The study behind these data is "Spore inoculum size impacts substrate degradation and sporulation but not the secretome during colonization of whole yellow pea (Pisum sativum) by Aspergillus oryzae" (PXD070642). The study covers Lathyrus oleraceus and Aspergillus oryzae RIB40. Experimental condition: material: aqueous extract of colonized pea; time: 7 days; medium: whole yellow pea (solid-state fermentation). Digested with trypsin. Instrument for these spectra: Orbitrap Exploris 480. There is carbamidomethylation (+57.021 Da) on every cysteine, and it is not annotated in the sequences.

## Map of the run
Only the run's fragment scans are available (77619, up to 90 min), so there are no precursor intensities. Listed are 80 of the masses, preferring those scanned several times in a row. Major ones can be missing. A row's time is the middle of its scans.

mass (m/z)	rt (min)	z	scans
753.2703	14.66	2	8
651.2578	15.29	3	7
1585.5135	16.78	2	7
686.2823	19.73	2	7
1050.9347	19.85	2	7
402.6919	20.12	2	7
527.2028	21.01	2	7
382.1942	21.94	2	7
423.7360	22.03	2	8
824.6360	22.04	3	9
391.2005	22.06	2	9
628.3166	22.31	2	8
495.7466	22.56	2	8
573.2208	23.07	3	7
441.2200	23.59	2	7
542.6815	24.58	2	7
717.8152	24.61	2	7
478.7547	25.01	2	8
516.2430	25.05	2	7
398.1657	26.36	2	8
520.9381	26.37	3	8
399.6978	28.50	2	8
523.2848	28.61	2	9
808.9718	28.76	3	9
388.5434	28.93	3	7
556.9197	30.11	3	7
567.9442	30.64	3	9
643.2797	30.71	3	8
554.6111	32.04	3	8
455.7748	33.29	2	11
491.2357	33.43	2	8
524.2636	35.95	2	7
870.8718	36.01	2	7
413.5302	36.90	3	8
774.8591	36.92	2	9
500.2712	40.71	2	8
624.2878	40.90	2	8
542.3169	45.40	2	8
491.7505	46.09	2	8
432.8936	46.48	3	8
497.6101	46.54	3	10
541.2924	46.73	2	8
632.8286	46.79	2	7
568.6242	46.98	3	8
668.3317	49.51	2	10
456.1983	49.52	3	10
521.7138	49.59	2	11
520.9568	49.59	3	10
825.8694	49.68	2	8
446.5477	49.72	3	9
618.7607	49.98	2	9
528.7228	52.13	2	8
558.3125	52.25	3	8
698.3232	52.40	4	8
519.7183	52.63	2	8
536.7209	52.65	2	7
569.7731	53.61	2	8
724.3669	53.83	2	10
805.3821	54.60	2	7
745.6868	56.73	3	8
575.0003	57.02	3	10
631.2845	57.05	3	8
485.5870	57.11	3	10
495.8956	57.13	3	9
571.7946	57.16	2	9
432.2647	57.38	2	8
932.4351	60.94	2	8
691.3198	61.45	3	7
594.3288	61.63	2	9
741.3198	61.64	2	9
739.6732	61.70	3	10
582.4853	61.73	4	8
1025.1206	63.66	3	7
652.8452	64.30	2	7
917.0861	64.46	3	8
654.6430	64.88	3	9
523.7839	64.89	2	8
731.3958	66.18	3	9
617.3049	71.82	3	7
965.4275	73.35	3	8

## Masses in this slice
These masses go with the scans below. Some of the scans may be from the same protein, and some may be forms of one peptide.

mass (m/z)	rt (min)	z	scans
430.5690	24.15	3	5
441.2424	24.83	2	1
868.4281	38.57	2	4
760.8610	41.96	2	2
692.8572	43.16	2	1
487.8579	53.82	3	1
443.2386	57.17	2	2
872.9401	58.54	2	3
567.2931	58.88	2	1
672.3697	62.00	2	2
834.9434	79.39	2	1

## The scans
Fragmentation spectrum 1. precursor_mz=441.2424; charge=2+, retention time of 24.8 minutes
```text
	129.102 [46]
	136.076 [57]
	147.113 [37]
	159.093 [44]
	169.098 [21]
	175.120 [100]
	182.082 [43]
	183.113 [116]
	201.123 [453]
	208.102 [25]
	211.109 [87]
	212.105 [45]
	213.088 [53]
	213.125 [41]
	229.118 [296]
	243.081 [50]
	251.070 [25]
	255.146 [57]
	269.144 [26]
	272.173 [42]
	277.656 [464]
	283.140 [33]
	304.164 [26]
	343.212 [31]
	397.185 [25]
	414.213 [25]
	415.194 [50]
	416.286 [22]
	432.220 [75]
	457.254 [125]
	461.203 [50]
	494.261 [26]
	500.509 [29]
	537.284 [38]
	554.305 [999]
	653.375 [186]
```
Suggested sequence: EVVPNAPR (fairly high, 90%)
From: DNA, SC009 (AO090009000559, Q2UTX0)
Peaks accounted for:
```text
	129.102 [46] unassigned
	136.076 [57] unassigned
	147.113 [37] unassigned
	159.093 [44] unassigned
	169.098 [21] int. AP
	175.120 [100] y1
	182.082 [43] unassigned
	183.113 [116] unassigned
	201.123 [453] a2
	208.102 [25] unassigned
	211.109 [87] b2-H2O
	212.105 [45] int. PN
	213.088 [53] unassigned
	213.125 [41] unassigned
	229.118 [296] b2
	243.081 [50] unassigned
	251.070 [25] unassigned
	255.146 [57] y2-NH3
	269.144 [26] y5-NH3++
	272.173 [42] y2
	277.656 [464] y5++
	283.140 [33] int. PNA
	304.164 [26] unassigned
	343.212 [31] y3
	397.185 [25] unassigned
	414.213 [25] unassigned
	415.194 [50] unassigned
	416.286 [22] unassigned
	432.220 [75] unassigned
	457.254 [125] y4
	461.203 [50] unassigned
	494.261 [26] unassigned
	500.509 [29] unassigned
	537.284 [38] y5-NH3
	554.305 [999] y5
	653.375 [186] y6
```

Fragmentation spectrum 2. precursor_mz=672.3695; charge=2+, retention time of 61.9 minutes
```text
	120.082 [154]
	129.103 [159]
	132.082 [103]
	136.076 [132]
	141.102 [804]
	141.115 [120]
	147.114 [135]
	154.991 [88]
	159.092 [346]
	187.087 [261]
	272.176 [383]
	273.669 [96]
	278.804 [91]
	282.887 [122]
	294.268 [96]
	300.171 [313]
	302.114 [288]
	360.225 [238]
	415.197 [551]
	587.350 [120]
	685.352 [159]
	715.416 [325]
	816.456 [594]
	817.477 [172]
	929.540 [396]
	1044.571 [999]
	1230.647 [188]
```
Suggested sequence: IWDLTQNINVK (high, 99%)
From: DNA, SC009 (AO090009000559, Q2UTX0)
Peaks accounted for:
```text
	120.082 [154] unassigned
	129.103 [159] y1-H2O
	132.082 [103] unassigned
	136.076 [132] unassigned
	141.102 [804] unassigned
	141.115 [120] unassigned
	147.114 [135] y1
	154.991 [88] unassigned
	159.092 [346] imm W
	187.087 [261] unassigned
	272.176 [383] a2
	273.669 [96] unassigned
	278.804 [91] unassigned
	282.887 [122] unassigned
	294.268 [96] unassigned
	300.171 [313] b2
	302.114 [288] int. WD
	360.225 [238] y3
	415.197 [551] b3
	587.350 [120] y5
	685.352 [159] unassigned
	715.416 [325] y6
	816.456 [594] y7
	817.477 [172] unassigned
	929.540 [396] y8
	1044.571 [999] y9
	1230.647 [188] y10
```

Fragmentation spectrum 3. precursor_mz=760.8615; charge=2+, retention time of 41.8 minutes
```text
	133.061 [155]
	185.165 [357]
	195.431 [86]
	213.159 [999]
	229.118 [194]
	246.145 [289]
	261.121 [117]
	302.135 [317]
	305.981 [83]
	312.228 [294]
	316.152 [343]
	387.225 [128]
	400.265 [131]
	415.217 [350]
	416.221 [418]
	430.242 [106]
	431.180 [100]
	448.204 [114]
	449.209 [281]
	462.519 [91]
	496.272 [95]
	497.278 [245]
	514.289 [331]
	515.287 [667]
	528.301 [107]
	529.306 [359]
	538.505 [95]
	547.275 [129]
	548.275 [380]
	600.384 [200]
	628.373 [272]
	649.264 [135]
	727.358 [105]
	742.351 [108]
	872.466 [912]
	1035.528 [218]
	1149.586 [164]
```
Suggested sequence: DGAQNYPQCINIK (fairly high, 90%)
From: AA9 family lytic polysaccharide monooxygenase AA17 (AA17, Q2UGM5)
Peaks accounted for:
```text
	133.061 [155] unassigned
	185.165 [357] unassigned
	195.431 [86] unassigned
	213.159 [999] unassigned
	229.118 [194] unassigned
	246.145 [289] unassigned
	261.121 [117] unassigned
	302.135 [317] unassigned
	305.981 [83] unassigned
	312.228 [294] unassigned
	316.152 [343] unassigned
	387.225 [128] unassigned
	400.265 [131] unassigned
	415.217 [350] unassigned
	416.221 [418] unassigned
	430.242 [106] unassigned
	431.180 [100] unassigned
	448.204 [114] unassigned
	449.209 [281] unassigned
	462.519 [91] unassigned
	496.272 [95] unassigned
	497.278 [245] unassigned
	514.289 [331] unassigned
	515.287 [667] unassigned
	528.301 [107] unassigned
	529.306 [359] unassigned
	538.505 [95] unassigned
	547.275 [129] unassigned
	548.275 [380] unassigned
	600.384 [200] unassigned
	628.373 [272] unassigned
	649.264 [135] b6
	727.358 [105] unassigned
	742.351 [108] unassigned
	872.466 [912] y7
	1035.528 [218] y8
	1149.586 [164] y9
```

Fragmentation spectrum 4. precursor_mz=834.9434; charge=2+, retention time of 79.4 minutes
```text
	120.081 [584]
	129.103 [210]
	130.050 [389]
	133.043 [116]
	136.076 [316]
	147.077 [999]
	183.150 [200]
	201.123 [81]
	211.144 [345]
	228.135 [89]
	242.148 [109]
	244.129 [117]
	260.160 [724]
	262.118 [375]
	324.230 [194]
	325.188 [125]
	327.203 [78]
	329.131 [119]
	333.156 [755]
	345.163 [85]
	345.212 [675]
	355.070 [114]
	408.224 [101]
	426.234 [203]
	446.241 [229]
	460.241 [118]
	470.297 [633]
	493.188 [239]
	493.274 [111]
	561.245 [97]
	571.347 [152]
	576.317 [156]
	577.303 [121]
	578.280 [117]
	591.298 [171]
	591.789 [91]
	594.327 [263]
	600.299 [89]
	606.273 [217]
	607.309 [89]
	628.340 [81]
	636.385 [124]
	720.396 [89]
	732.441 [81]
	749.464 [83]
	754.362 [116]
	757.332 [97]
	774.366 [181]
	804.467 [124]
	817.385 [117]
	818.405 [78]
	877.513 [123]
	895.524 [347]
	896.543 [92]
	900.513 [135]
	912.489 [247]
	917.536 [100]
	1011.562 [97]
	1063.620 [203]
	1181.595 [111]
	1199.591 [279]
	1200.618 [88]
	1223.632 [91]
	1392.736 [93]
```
Suggested sequence: FNALCPAPLNTPLLQ (high, 99%)
From: DNA, SC009 (AO090009000559, Q2UTX0)
Peaks accounted for:
```text
	120.081 [584] imm F
	129.103 [210] unassigned
	130.050 [389] y1-NH3
	133.043 [116] imm C(cam)
	136.076 [316] unassigned
	147.077 [999] y1
	183.150 [200] int. PL-CO
	201.123 [81] unassigned
	211.144 [345] int. PL
	228.135 [89] int. LN
	242.148 [109] y2-H2O
	244.129 [117] unassigned
	260.160 [724] y2
	262.118 [375] b2
	324.230 [194] int. PLL
	325.188 [125] int. PLN
	327.203 [78] unassigned
	329.131 [119] int. CPA
	333.156 [755] b3
	345.163 [85] int. ALC
	345.212 [675] unassigned
	355.070 [114] unassigned
	408.224 [101] unassigned
	426.234 [203] int. PLNT
	446.241 [229] b4
	460.241 [118] unassigned
	470.297 [633] y4
	493.188 [239] unassigned
	493.274 [111] int. PAPLN
	561.245 [97] unassigned
	571.347 [152] y5
	576.317 [156] unassigned
	577.303 [121] unassigned
	578.280 [117] a5
	591.298 [171] unassigned
	591.789 [91] unassigned
	594.327 [263] int. PAPLNT
	600.299 [89] unassigned
	606.273 [217] b5
	607.309 [89] unassigned
	628.340 [81] unassigned
	636.385 [124] unassigned
	720.396 [89] unassigned
	732.441 [81] unassigned
	749.464 [83] unassigned
	754.362 [116] unassigned
	757.332 [97] b7-NH3
	774.366 [181] b7
	804.467 [124] unassigned
	817.385 [117] unassigned
	818.405 [78] unassigned
	877.513 [123] y8-H2O
	895.524 [347] y8
	896.543 [92] unassigned
	900.513 [135] unassigned
	912.489 [247] unassigned
	917.536 [100] unassigned
	1011.562 [97] unassigned
	1063.620 [203] y10
	1181.595 [111] b11-H2O
	1199.591 [279] b11
	1200.618 [88] unassigned
	1223.632 [91] y11
	1392.736 [93] unassigned
```

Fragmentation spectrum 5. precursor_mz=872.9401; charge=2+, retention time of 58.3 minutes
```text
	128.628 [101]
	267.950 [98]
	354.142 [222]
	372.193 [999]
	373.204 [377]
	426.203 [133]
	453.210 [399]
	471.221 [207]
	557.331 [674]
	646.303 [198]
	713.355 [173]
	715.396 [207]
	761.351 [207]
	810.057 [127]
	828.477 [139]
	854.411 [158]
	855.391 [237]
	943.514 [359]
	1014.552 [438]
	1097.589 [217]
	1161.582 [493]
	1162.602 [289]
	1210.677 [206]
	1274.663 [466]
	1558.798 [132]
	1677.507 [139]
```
Suggested sequence: EGANVLM(ox)ADISAPALEK (high, 99%)
From: DNA, SC009 (AO090009000559, Q2UTX0)
Peaks accounted for:
```text
	128.628 [101] unassigned
	267.950 [98] unassigned
	354.142 [222] b4-H2O
	372.193 [999] unassigned
	373.204 [377] unassigned
	426.203 [133] unassigned
	453.210 [399] b5-H2O
	471.221 [207] b5
	557.331 [674] y5
	646.303 [198] unassigned
	713.355 [173] unassigned
	715.396 [207] y7
	761.351 [207] unassigned
	810.057 [127] unassigned
	828.477 [139] y8
	854.411 [158] unassigned
	855.391 [237] unassigned
	943.514 [359] y9
	1014.552 [438] y10
	1097.589 [217] y11-CH4SO
	1161.582 [493] y11
	1162.602 [289] unassigned
	1210.677 [206] unassigned
	1274.663 [466] y12
	1558.798 [132] y15
	1677.507 [139] unassigned
```

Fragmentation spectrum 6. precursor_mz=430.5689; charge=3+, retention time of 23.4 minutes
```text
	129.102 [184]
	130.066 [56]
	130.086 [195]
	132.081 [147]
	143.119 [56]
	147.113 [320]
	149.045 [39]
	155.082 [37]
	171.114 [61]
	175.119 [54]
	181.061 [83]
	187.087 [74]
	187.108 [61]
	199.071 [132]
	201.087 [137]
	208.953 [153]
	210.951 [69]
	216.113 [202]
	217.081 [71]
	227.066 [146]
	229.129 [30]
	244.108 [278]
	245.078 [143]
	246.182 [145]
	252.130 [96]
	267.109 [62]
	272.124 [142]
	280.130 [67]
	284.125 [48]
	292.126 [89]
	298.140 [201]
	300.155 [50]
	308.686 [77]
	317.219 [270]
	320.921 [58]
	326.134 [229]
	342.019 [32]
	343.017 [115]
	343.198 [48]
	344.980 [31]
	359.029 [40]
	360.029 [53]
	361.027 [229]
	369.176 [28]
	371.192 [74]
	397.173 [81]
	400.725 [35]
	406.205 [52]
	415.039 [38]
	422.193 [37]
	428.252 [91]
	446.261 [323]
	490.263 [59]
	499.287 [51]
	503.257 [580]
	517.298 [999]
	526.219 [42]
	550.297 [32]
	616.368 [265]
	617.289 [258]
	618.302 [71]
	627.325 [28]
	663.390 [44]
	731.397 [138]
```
Suggested sequence: HEIIGLHSAGQK (fairly high, 90%)
From: AA9 family lytic polysaccharide monooxygenase AA17 (AA17, Q2UGM5)
Peaks accounted for:
```text
	129.102 [184] y1-H2O
	130.066 [56] unassigned
	130.086 [195] y1-NH3
	132.081 [147] unassigned
	143.119 [56] unassigned
	147.113 [320] y1
	149.045 [39] unassigned
	155.082 [37] unassigned
	171.114 [61] unassigned
	175.119 [54] unassigned
	181.061 [83] unassigned
	187.087 [74] unassigned
	187.108 [61] unassigned
	199.071 [132] unassigned
	201.087 [137] unassigned
	208.953 [153] unassigned
	210.951 [69] unassigned
	216.113 [202] unassigned
	217.081 [71] unassigned
	227.066 [146] unassigned
	229.129 [30] unassigned
	244.108 [278] unassigned
	245.078 [143] unassigned
	246.182 [145] unassigned
	252.130 [96] unassigned
	267.109 [62] b2
	272.124 [142] unassigned
	280.130 [67] unassigned
	284.125 [48] unassigned
	292.126 [89] unassigned
	298.140 [201] unassigned
	300.155 [50] unassigned
	308.686 [77] unassigned
	317.219 [270] unassigned
	320.921 [58] unassigned
	326.134 [229] unassigned
	342.019 [32] unassigned
	343.017 [115] unassigned
	343.198 [48] unassigned
	344.980 [31] unassigned
	359.029 [40] unassigned
	360.029 [53] unassigned
	361.027 [229] unassigned
	369.176 [28] unassigned
	371.192 [74] unassigned
	397.173 [81] unassigned
	400.725 [35] b7++
	406.205 [52] unassigned
	415.039 [38] unassigned
	422.193 [37] unassigned
	428.252 [91] unassigned
	446.261 [323] unassigned
	490.263 [59] y5
	499.287 [51] unassigned
	503.257 [580] unassigned
	517.298 [999] unassigned
	526.219 [42] unassigned
	550.297 [32] b5
	616.368 [265] unassigned
	617.289 [258] unassigned
	618.302 [71] unassigned
	627.325 [28] y6
	663.390 [44] b6
	731.397 [138] unassigned
```
Probable co-eluting peptide: EDVAEAVK (2+), giving b2 245.078, y2 246.182, y3 317.219, y4 446.261, y5 517.298, y6 616.368, y7 731.397

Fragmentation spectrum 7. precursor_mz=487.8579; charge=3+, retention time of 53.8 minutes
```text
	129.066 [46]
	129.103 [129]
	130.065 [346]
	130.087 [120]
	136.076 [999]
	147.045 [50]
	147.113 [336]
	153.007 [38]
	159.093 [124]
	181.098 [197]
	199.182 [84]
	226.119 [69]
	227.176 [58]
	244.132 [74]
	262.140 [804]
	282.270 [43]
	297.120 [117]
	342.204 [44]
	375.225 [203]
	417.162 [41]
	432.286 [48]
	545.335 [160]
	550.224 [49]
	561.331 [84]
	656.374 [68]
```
Suggested sequence: not identified

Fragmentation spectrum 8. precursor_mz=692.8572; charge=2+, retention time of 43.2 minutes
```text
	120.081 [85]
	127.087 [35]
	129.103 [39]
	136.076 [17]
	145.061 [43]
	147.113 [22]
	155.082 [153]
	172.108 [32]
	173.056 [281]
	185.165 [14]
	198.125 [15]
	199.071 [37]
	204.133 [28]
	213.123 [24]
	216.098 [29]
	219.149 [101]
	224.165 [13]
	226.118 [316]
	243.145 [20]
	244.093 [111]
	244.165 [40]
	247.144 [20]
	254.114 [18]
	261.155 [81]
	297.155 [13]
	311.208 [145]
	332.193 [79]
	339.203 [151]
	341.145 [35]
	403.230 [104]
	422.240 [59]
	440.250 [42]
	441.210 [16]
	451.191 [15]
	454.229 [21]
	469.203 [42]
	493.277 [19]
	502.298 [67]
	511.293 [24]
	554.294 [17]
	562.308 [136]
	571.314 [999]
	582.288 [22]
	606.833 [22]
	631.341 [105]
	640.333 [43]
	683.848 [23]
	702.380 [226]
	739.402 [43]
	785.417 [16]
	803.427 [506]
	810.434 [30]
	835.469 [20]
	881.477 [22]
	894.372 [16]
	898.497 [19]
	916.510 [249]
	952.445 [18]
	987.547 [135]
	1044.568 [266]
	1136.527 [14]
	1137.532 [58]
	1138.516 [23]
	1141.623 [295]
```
Suggested sequence: DGAPGALTAEVAAGGK (high, 99%)
From: AA9 family lytic polysaccharide monooxygenase AA17 (AA17, Q2UGM5)
Peaks accounted for:
```text
	120.081 [85] unassigned
	127.087 [35] int. PG-CO
	129.103 [39] y1-H2O
	136.076 [17] unassigned
	145.061 [43] a2
	147.113 [22] y1
	155.082 [153] int. PG
	172.108 [32] unassigned
	173.056 [281] b2
	185.165 [14] unassigned
	198.125 [15] unassigned
	199.071 [37] unassigned
	204.133 [28] y2
	213.123 [24] unassigned
	216.098 [29] a3
	219.149 [101] unassigned
	224.165 [13] unassigned
	226.118 [316] int. GAP
	243.145 [20] y3-H2O
	244.093 [111] b3
	244.165 [40] unassigned
	247.144 [20] unassigned
	254.114 [18] unassigned
	261.155 [81] y3
	297.155 [13] int. APGA
	311.208 [145] unassigned
	332.193 [79] y4
	339.203 [151] int. PGAL
	341.145 [35] b4
	403.230 [104] y5
	422.240 [59] unassigned
	440.250 [42] int. PGALT
	441.210 [16] a6
	451.191 [15] b6-H2O
	454.229 [21] unassigned
	469.203 [42] b6
	493.277 [19] unassigned
	502.298 [67] y6
	511.293 [24] unassigned
	554.294 [17] a7
	562.308 [136] y13-H2O++
	571.314 [999] y13++
	582.288 [22] b7
	606.833 [22] y14++
	631.341 [105] y7
	640.333 [43] unassigned
	683.848 [23] parent-H2O++
	702.380 [226] y8
	739.402 [43] unassigned
	785.417 [16] y9-H2O
	803.427 [506] y9
	810.434 [30] unassigned
	835.469 [20] unassigned
	881.477 [22] unassigned
	894.372 [16] unassigned
	898.497 [19] y10-H2O
	916.510 [249] y10
	952.445 [18] unassigned
	987.547 [135] y11
	1044.568 [266] y12
	1136.527 [14] unassigned
	1137.532 [58] unassigned
	1138.516 [23] unassigned
	1141.623 [295] y13
```

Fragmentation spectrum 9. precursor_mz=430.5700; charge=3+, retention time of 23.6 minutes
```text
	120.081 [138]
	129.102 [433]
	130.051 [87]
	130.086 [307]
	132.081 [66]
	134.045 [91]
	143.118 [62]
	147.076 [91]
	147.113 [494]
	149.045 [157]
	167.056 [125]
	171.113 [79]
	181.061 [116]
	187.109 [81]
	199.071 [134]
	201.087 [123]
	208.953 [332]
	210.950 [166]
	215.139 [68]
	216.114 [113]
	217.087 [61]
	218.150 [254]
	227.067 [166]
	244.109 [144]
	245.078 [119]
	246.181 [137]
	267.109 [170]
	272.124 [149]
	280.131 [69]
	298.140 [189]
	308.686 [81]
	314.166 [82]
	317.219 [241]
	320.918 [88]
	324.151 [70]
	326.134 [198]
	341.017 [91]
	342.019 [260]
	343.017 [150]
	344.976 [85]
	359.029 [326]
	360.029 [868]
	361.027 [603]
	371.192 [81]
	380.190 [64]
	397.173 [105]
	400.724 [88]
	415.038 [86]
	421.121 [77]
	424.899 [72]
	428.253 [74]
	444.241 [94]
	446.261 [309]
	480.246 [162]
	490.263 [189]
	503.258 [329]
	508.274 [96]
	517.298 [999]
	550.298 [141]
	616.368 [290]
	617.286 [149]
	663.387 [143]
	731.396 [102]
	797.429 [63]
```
The same precursor as scan 6 and at about the same time. Recurring here: that scan's b2, b5, b6, b7++, y1 and y5.
Suggested sequence: HEIIGLHSAGQK (high, 99%)
From: AA9 family lytic polysaccharide monooxygenase AA17 (AA17, Q2UGM5)
Peaks accounted for:
```text
	120.081 [138] unassigned
	129.102 [433] y1-H2O
	130.051 [87] unassigned
	130.086 [307] y1-NH3
	132.081 [66] unassigned
	134.045 [91] unassigned
	143.118 [62] unassigned
	147.076 [91] unassigned
	147.113 [494] y1
	149.045 [157] unassigned
	167.056 [125] unassigned
	171.113 [79] unassigned
	181.061 [116] unassigned
	187.109 [81] unassigned
	199.071 [134] unassigned
	201.087 [123] unassigned
	208.953 [332] unassigned
	210.950 [166] unassigned
	215.139 [68] unassigned
	216.114 [113] unassigned
	217.087 [61] unassigned
	218.150 [254] unassigned
	227.067 [166] unassigned
	244.109 [144] unassigned
	245.078 [119] unassigned
	246.181 [137] unassigned
	267.109 [170] b2
	272.124 [149] unassigned
	280.131 [69] unassigned
	298.140 [189] unassigned
	308.686 [81] unassigned
	314.166 [82] y6++
	317.219 [241] unassigned
	320.918 [88] unassigned
	324.151 [70] unassigned
	326.134 [198] unassigned
	341.017 [91] unassigned
	342.019 [260] unassigned
	343.017 [150] unassigned
	344.976 [85] unassigned
	359.029 [326] unassigned
	360.029 [868] unassigned
	361.027 [603] unassigned
	371.192 [81] unassigned
	380.190 [64] b3
	397.173 [105] unassigned
	400.724 [88] b7++
	415.038 [86] unassigned
	421.121 [77] unassigned
	424.899 [72] parent-NH3+++
	428.253 [74] unassigned
	444.241 [94] b8++
	446.261 [309] unassigned
	480.246 [162] unassigned
	490.263 [189] y5
	503.258 [329] unassigned
	508.274 [96] b10++
	517.298 [999] unassigned
	550.298 [141] b5
	616.368 [290] unassigned
	617.286 [149] unassigned
	663.387 [143] b6
	731.396 [102] unassigned
	797.429 [63] y8
```
Probable co-eluting peptide: EDVAEAVK (2+), giving b2 245.078, y2 246.181, y3 317.219, y4 446.261, y5 517.298, y6 616.368, y7 731.396

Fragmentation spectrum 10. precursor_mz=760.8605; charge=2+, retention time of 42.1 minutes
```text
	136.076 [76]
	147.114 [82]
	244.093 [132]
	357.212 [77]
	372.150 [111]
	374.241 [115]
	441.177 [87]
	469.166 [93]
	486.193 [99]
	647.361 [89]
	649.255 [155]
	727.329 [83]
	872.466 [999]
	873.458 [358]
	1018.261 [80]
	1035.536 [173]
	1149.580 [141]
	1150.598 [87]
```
The same precursor as scan 3 and at about the same time. Recurring here: that scan's b6, y7, y8 and y9.
Suggested sequence: DGAQNYPQCINIK (high, 99%)
From: AA9 family lytic polysaccharide monooxygenase AA17 (AA17, Q2UGM5)
Peaks accounted for:
```text
	136.076 [76] imm Y
	147.114 [82] y1
	244.093 [132] b3
	357.212 [77] y3-NH3
	372.150 [111] b4
	374.241 [115] y3
	441.177 [87] unassigned
	469.166 [93] b5-NH3
	486.193 [99] b5
	647.361 [89] y5
	649.255 [155] b6
	727.329 [83] unassigned
	872.466 [999] y7
	873.458 [358] unassigned
	1018.261 [80] unassigned
	1035.536 [173] y8
	1149.580 [141] y9
	1150.598 [87] unassigned
```

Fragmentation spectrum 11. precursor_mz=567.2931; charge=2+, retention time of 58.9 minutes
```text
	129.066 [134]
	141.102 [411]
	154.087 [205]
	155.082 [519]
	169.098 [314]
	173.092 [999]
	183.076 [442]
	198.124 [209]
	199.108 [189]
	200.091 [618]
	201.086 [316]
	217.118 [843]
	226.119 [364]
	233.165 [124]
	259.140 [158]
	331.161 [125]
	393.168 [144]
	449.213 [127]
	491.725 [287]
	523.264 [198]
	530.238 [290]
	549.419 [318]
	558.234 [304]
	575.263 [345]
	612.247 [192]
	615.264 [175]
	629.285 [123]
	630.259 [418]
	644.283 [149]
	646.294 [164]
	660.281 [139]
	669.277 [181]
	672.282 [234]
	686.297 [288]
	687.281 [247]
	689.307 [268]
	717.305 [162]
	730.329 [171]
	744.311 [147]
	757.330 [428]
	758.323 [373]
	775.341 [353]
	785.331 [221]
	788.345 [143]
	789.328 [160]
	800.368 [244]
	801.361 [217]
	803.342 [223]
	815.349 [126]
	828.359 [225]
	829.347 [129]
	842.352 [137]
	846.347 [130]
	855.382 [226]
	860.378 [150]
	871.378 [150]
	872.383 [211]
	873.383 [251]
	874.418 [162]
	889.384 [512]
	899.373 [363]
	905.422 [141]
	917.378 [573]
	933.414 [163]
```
Suggested sequence: unidentified

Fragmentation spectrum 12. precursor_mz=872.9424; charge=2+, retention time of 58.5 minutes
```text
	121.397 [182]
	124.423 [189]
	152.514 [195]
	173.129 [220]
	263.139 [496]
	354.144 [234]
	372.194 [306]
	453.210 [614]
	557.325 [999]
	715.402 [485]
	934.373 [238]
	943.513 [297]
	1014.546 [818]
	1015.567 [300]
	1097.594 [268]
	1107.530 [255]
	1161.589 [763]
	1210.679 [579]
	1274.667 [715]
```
Same precursor as scan 5 and at about the same time. The peaks in common include scan 5's y5, y7, y9, y10, y11 and y12.
Suggested sequence: EGANVLM(ox)ADISAPALEK (fairly high, 90%)
From: DNA, SC009 (AO090009000559, Q2UTX0)
Peaks accounted for:
```text
	121.397 [182] unassigned
	124.423 [189] unassigned
	152.514 [195] unassigned
	173.129 [220] unassigned
	263.139 [496] unassigned
	354.144 [234] b4-H2O
	372.194 [306] unassigned
	453.210 [614] b5-H2O
	557.325 [999] y5
	715.402 [485] y7
	934.373 [238] unassigned
	943.513 [297] y9
	1014.546 [818] y10
	1015.567 [300] unassigned
	1097.594 [268] unassigned
	1107.530 [255] unassigned
	1161.589 [763] y11
	1210.679 [579] y12-CH4SO
	1274.667 [715] y12
```

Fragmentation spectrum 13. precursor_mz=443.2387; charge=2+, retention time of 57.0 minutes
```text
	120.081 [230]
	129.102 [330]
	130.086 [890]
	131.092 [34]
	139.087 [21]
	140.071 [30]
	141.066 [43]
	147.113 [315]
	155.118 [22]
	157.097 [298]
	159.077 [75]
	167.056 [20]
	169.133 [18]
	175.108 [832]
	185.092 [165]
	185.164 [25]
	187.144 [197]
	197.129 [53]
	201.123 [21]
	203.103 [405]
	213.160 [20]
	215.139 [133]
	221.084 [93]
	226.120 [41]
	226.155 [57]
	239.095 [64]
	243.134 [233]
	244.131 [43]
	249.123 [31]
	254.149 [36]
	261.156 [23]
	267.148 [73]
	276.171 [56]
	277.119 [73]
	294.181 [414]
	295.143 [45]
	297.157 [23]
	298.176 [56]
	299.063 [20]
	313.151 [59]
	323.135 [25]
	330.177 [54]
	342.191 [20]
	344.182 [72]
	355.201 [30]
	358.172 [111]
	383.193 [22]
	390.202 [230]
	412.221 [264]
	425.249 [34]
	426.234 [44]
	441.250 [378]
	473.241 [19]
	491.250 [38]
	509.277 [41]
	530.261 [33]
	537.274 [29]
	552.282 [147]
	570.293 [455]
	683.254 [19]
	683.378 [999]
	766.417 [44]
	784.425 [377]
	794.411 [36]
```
Suggested sequence: TTLEFFK (high, 99%)
From: AA9 family lytic polysaccharide monooxygenase AA17 (AA17, Q2UGM5)
Peaks accounted for:
```text
	120.081 [230] imm F
	129.102 [330] y1-H2O
	130.086 [890] y1-NH3
	131.092 [34] y1-NH3 13C
	139.087 [21] unassigned
	140.071 [30] unassigned
	141.066 [43] unassigned
	147.113 [315] y1
	155.118 [22] unassigned
	157.097 [298] unassigned
	159.077 [75] unassigned
	167.056 [20] unassigned
	169.133 [18] unassigned
	175.108 [832] a2
	185.092 [165] b2-H2O
	185.164 [25] unassigned
	187.144 [197] int. TL-CO
	197.129 [53] int. TL-H2O
	201.123 [21] unassigned
	203.103 [405] b2
	213.160 [20] unassigned
	215.139 [133] int. TL
	221.084 [93] unassigned
	226.120 [41] unassigned
	226.155 [57] unassigned
	239.095 [64] unassigned
	243.134 [233] int. LE
	244.131 [43] unassigned
	249.123 [31] int. EF-CO
	254.149 [36] unassigned
	261.156 [23] unassigned
	267.148 [73] int. FF-CO
	276.171 [56] y2-H2O
	277.119 [73] int. EF
	294.181 [414] y2
	295.143 [45] int. FF
	297.157 [23] unassigned
	298.176 [56] b3-H2O
	299.063 [20] unassigned
	313.151 [59] unassigned
	323.135 [25] unassigned
	330.177 [54] unassigned
	342.191 [20] y5++
	344.182 [72] int. TLE
	355.201 [30] unassigned
	358.172 [111] unassigned
	383.193 [22] unassigned
	390.202 [230] int. LEF
	412.221 [264] unassigned
	425.249 [34] unassigned
	426.234 [44] unassigned
	441.250 [378] y3
	473.241 [19] unassigned
	491.250 [38] int. TLEF
	509.277 [41] unassigned
	530.261 [33] unassigned
	537.274 [29] int. LEFF
	552.282 [147] y4-H2O
	570.293 [455] y4
	683.254 [19] unassigned
	683.378 [999] y5
	766.417 [44] y6-H2O
	784.425 [377] y6
	794.411 [36] unassigned
```

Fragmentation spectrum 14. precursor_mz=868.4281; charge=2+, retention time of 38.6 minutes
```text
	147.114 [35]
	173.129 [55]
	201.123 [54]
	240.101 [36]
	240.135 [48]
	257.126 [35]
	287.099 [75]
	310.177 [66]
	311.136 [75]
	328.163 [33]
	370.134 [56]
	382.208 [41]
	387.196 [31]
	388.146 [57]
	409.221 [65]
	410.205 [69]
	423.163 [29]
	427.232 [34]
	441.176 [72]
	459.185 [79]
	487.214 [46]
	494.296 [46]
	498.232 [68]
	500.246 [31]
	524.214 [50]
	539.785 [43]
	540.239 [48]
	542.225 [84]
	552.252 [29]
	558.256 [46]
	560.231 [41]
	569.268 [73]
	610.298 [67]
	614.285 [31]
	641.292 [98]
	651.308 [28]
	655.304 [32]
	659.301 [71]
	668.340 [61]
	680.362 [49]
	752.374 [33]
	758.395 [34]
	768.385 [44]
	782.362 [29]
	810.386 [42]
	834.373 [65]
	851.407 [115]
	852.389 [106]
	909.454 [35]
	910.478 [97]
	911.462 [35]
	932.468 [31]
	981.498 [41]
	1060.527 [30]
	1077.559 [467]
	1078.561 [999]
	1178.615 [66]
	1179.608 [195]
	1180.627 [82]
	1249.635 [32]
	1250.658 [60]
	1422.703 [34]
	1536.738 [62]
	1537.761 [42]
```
Suggested sequence: VTGGGDATPAGTAGEALYK (high, 99%)
From: AA9 family lytic polysaccharide monooxygenase AA17 (AA17, Q2UGM5)
Peaks accounted for:
```text
	147.114 [35] y1
	173.129 [55] a2
	201.123 [54] b2
	240.101 [36] unassigned
	240.135 [48] b3-H2O
	257.126 [35] unassigned
	287.099 [75] int. GGGD
	310.177 [66] y2
	311.136 [75] unassigned
	328.163 [33] unassigned
	370.134 [56] unassigned
	382.208 [41] unassigned
	387.196 [31] unassigned
	388.146 [57] unassigned
	409.221 [65] unassigned
	410.205 [69] unassigned
	423.163 [29] unassigned
	427.232 [34] unassigned
	441.176 [72] unassigned
	459.185 [79] unassigned
	487.214 [46] b6
	494.296 [46] y4
	498.232 [68] unassigned
	500.246 [31] unassigned
	524.214 [50] unassigned
	539.785 [43] unassigned
	540.239 [48] b7-H2O
	542.225 [84] unassigned
	552.252 [29] unassigned
	558.256 [46] b7
	560.231 [41] unassigned
	569.268 [73] unassigned
	610.298 [67] unassigned
	614.285 [31] unassigned
	641.292 [98] b8-H2O
	651.308 [28] unassigned
	655.304 [32] unassigned
	659.301 [71] b8
	668.340 [61] unassigned
	680.362 [49] y6
	752.374 [33] unassigned
	758.395 [34] unassigned
	768.385 [44] y17++
	782.362 [29] unassigned
	810.386 [42] y18-NH3++
	834.373 [65] unassigned
	851.407 [115] unassigned
	852.389 [106] unassigned
	909.454 [35] y9
	910.478 [97] unassigned
	911.462 [35] unassigned
	932.468 [31] unassigned
	981.498 [41] unassigned
	1060.527 [30] y11-NH3
	1077.559 [467] y11
	1078.561 [999] unassigned
	1178.615 [66] y12
	1179.608 [195] unassigned
	1180.627 [82] unassigned
	1249.635 [32] y13
	1250.658 [60] unassigned
	1422.703 [34] unassigned
	1536.738 [62] unassigned
	1537.761 [42] unassigned
```

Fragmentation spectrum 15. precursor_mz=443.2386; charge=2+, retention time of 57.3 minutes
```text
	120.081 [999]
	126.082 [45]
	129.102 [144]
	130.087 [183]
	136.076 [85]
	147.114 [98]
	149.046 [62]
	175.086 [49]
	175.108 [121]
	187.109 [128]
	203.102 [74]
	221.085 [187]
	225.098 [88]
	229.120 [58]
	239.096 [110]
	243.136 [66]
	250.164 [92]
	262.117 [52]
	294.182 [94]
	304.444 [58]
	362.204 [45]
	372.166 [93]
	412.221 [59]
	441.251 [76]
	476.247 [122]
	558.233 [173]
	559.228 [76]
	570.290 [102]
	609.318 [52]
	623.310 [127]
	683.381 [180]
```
Same precursor as scan 13 and at about the same time. Shared peaks include scan 13's b2, y1, y2, y3, y4 and y5.
Suggested sequence: TTLEFFK (high, 99%)
From: AA9 family lytic polysaccharide monooxygenase AA17 (AA17, Q2UGM5)
Peaks accounted for:
```text
	120.081 [999] imm F
	126.082 [45] unassigned
	129.102 [144] y1-H2O
	130.087 [183] y1-NH3
	136.076 [85] unassigned
	147.114 [98] y1
	149.046 [62] unassigned
	175.086 [49] unassigned
	175.108 [121] a2
	187.109 [128] unassigned
	203.102 [74] b2
	221.085 [187] unassigned
	225.098 [88] unassigned
	229.120 [58] unassigned
	239.096 [110] unassigned
	243.136 [66] int. LE
	250.164 [92] unassigned
	262.117 [52] unassigned
	294.182 [94] y2
	304.444 [58] unassigned
	362.204 [45] unassigned
	372.166 [93] unassigned
	412.221 [59] unassigned
	441.251 [76] y3
	476.247 [122] unassigned
	558.233 [173] unassigned
	559.228 [76] unassigned
	570.290 [102] y4
	609.318 [52] unassigned
	623.310 [127] unassigned
	683.381 [180] y5
```
Probable co-eluting peptide: HSFADFFNNTK (3+), giving b2 225.098, y3 362.204, b3 372.166, y4 476.247, b5 558.233

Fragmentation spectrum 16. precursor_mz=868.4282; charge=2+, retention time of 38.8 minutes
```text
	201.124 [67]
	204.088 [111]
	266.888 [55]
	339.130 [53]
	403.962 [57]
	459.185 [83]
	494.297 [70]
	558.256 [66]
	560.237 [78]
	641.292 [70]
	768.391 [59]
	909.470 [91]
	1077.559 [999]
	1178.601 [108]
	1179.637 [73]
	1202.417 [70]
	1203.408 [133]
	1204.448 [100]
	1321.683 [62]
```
Same precursor as scan 14 and at about the same time. The peaks in common include scan 14's b2, b7, y4, y9, y11 and y12.
Suggested sequence: VTGGGDATPAGTAGEALYK (fairly high, 90%)
From: AA9 family lytic polysaccharide monooxygenase AA17 (AA17, Q2UGM5)
Peaks accounted for:
```text
	201.124 [67] b2
	204.088 [111] unassigned
	266.888 [55] unassigned
	339.130 [53] unassigned
	403.962 [57] unassigned
	459.185 [83] unassigned
	494.297 [70] y4
	558.256 [66] b7
	560.237 [78] unassigned
	641.292 [70] b8-H2O
	768.391 [59] unassigned
	909.470 [91] y9
	1077.559 [999] y11
	1178.601 [108] y12
	1179.637 [73] unassigned
	1202.417 [70] unassigned
	1203.408 [133] unassigned
	1204.448 [100] unassigned
	1321.683 [62] unassigned
```

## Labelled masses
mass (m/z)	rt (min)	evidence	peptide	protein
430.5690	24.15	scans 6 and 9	HEIIGLHSAGQK	AA17
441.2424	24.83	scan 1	EVVPNAPR	DNA, SC009 (Q2UTX0)
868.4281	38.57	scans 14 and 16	VTGGGDATPAGTAGEALYK	AA17
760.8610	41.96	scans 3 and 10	DGAQNYPQCINIK	AA17
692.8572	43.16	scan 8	DGAPGALTAEVAAGGK	AA17
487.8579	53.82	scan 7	unlabelled	-
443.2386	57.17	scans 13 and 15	TTLEFFK	AA17
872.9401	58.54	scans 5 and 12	EGANVLM(ox)ADISAPALEK	DNA, SC009 (Q2UTX0)
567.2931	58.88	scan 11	unlabelled	-
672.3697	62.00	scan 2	IWDLTQNINVK	DNA, SC009 (Q2UTX0)
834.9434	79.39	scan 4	FNALCPAPLNTPLLQ	DNA, SC009 (Q2UTX0)

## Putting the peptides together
- Scans 1, 2, 4, 5 and 12: 4 peptides of DNA, SC009 (AO090009000559, Q2UTX0). These scans cover residues 33-49, 56-63, 114-124 and 191-205 of its 279 residues.
- Scans 3, 6, 8, 9, 10, 13, 14, 15 and 16: 5 peptides of AA9 family lytic polysaccharide monooxygenase AA17 (AA17, Q2UGM5). These scans cover residues 80-95, 128-134 and 179-222 of its 250 residues.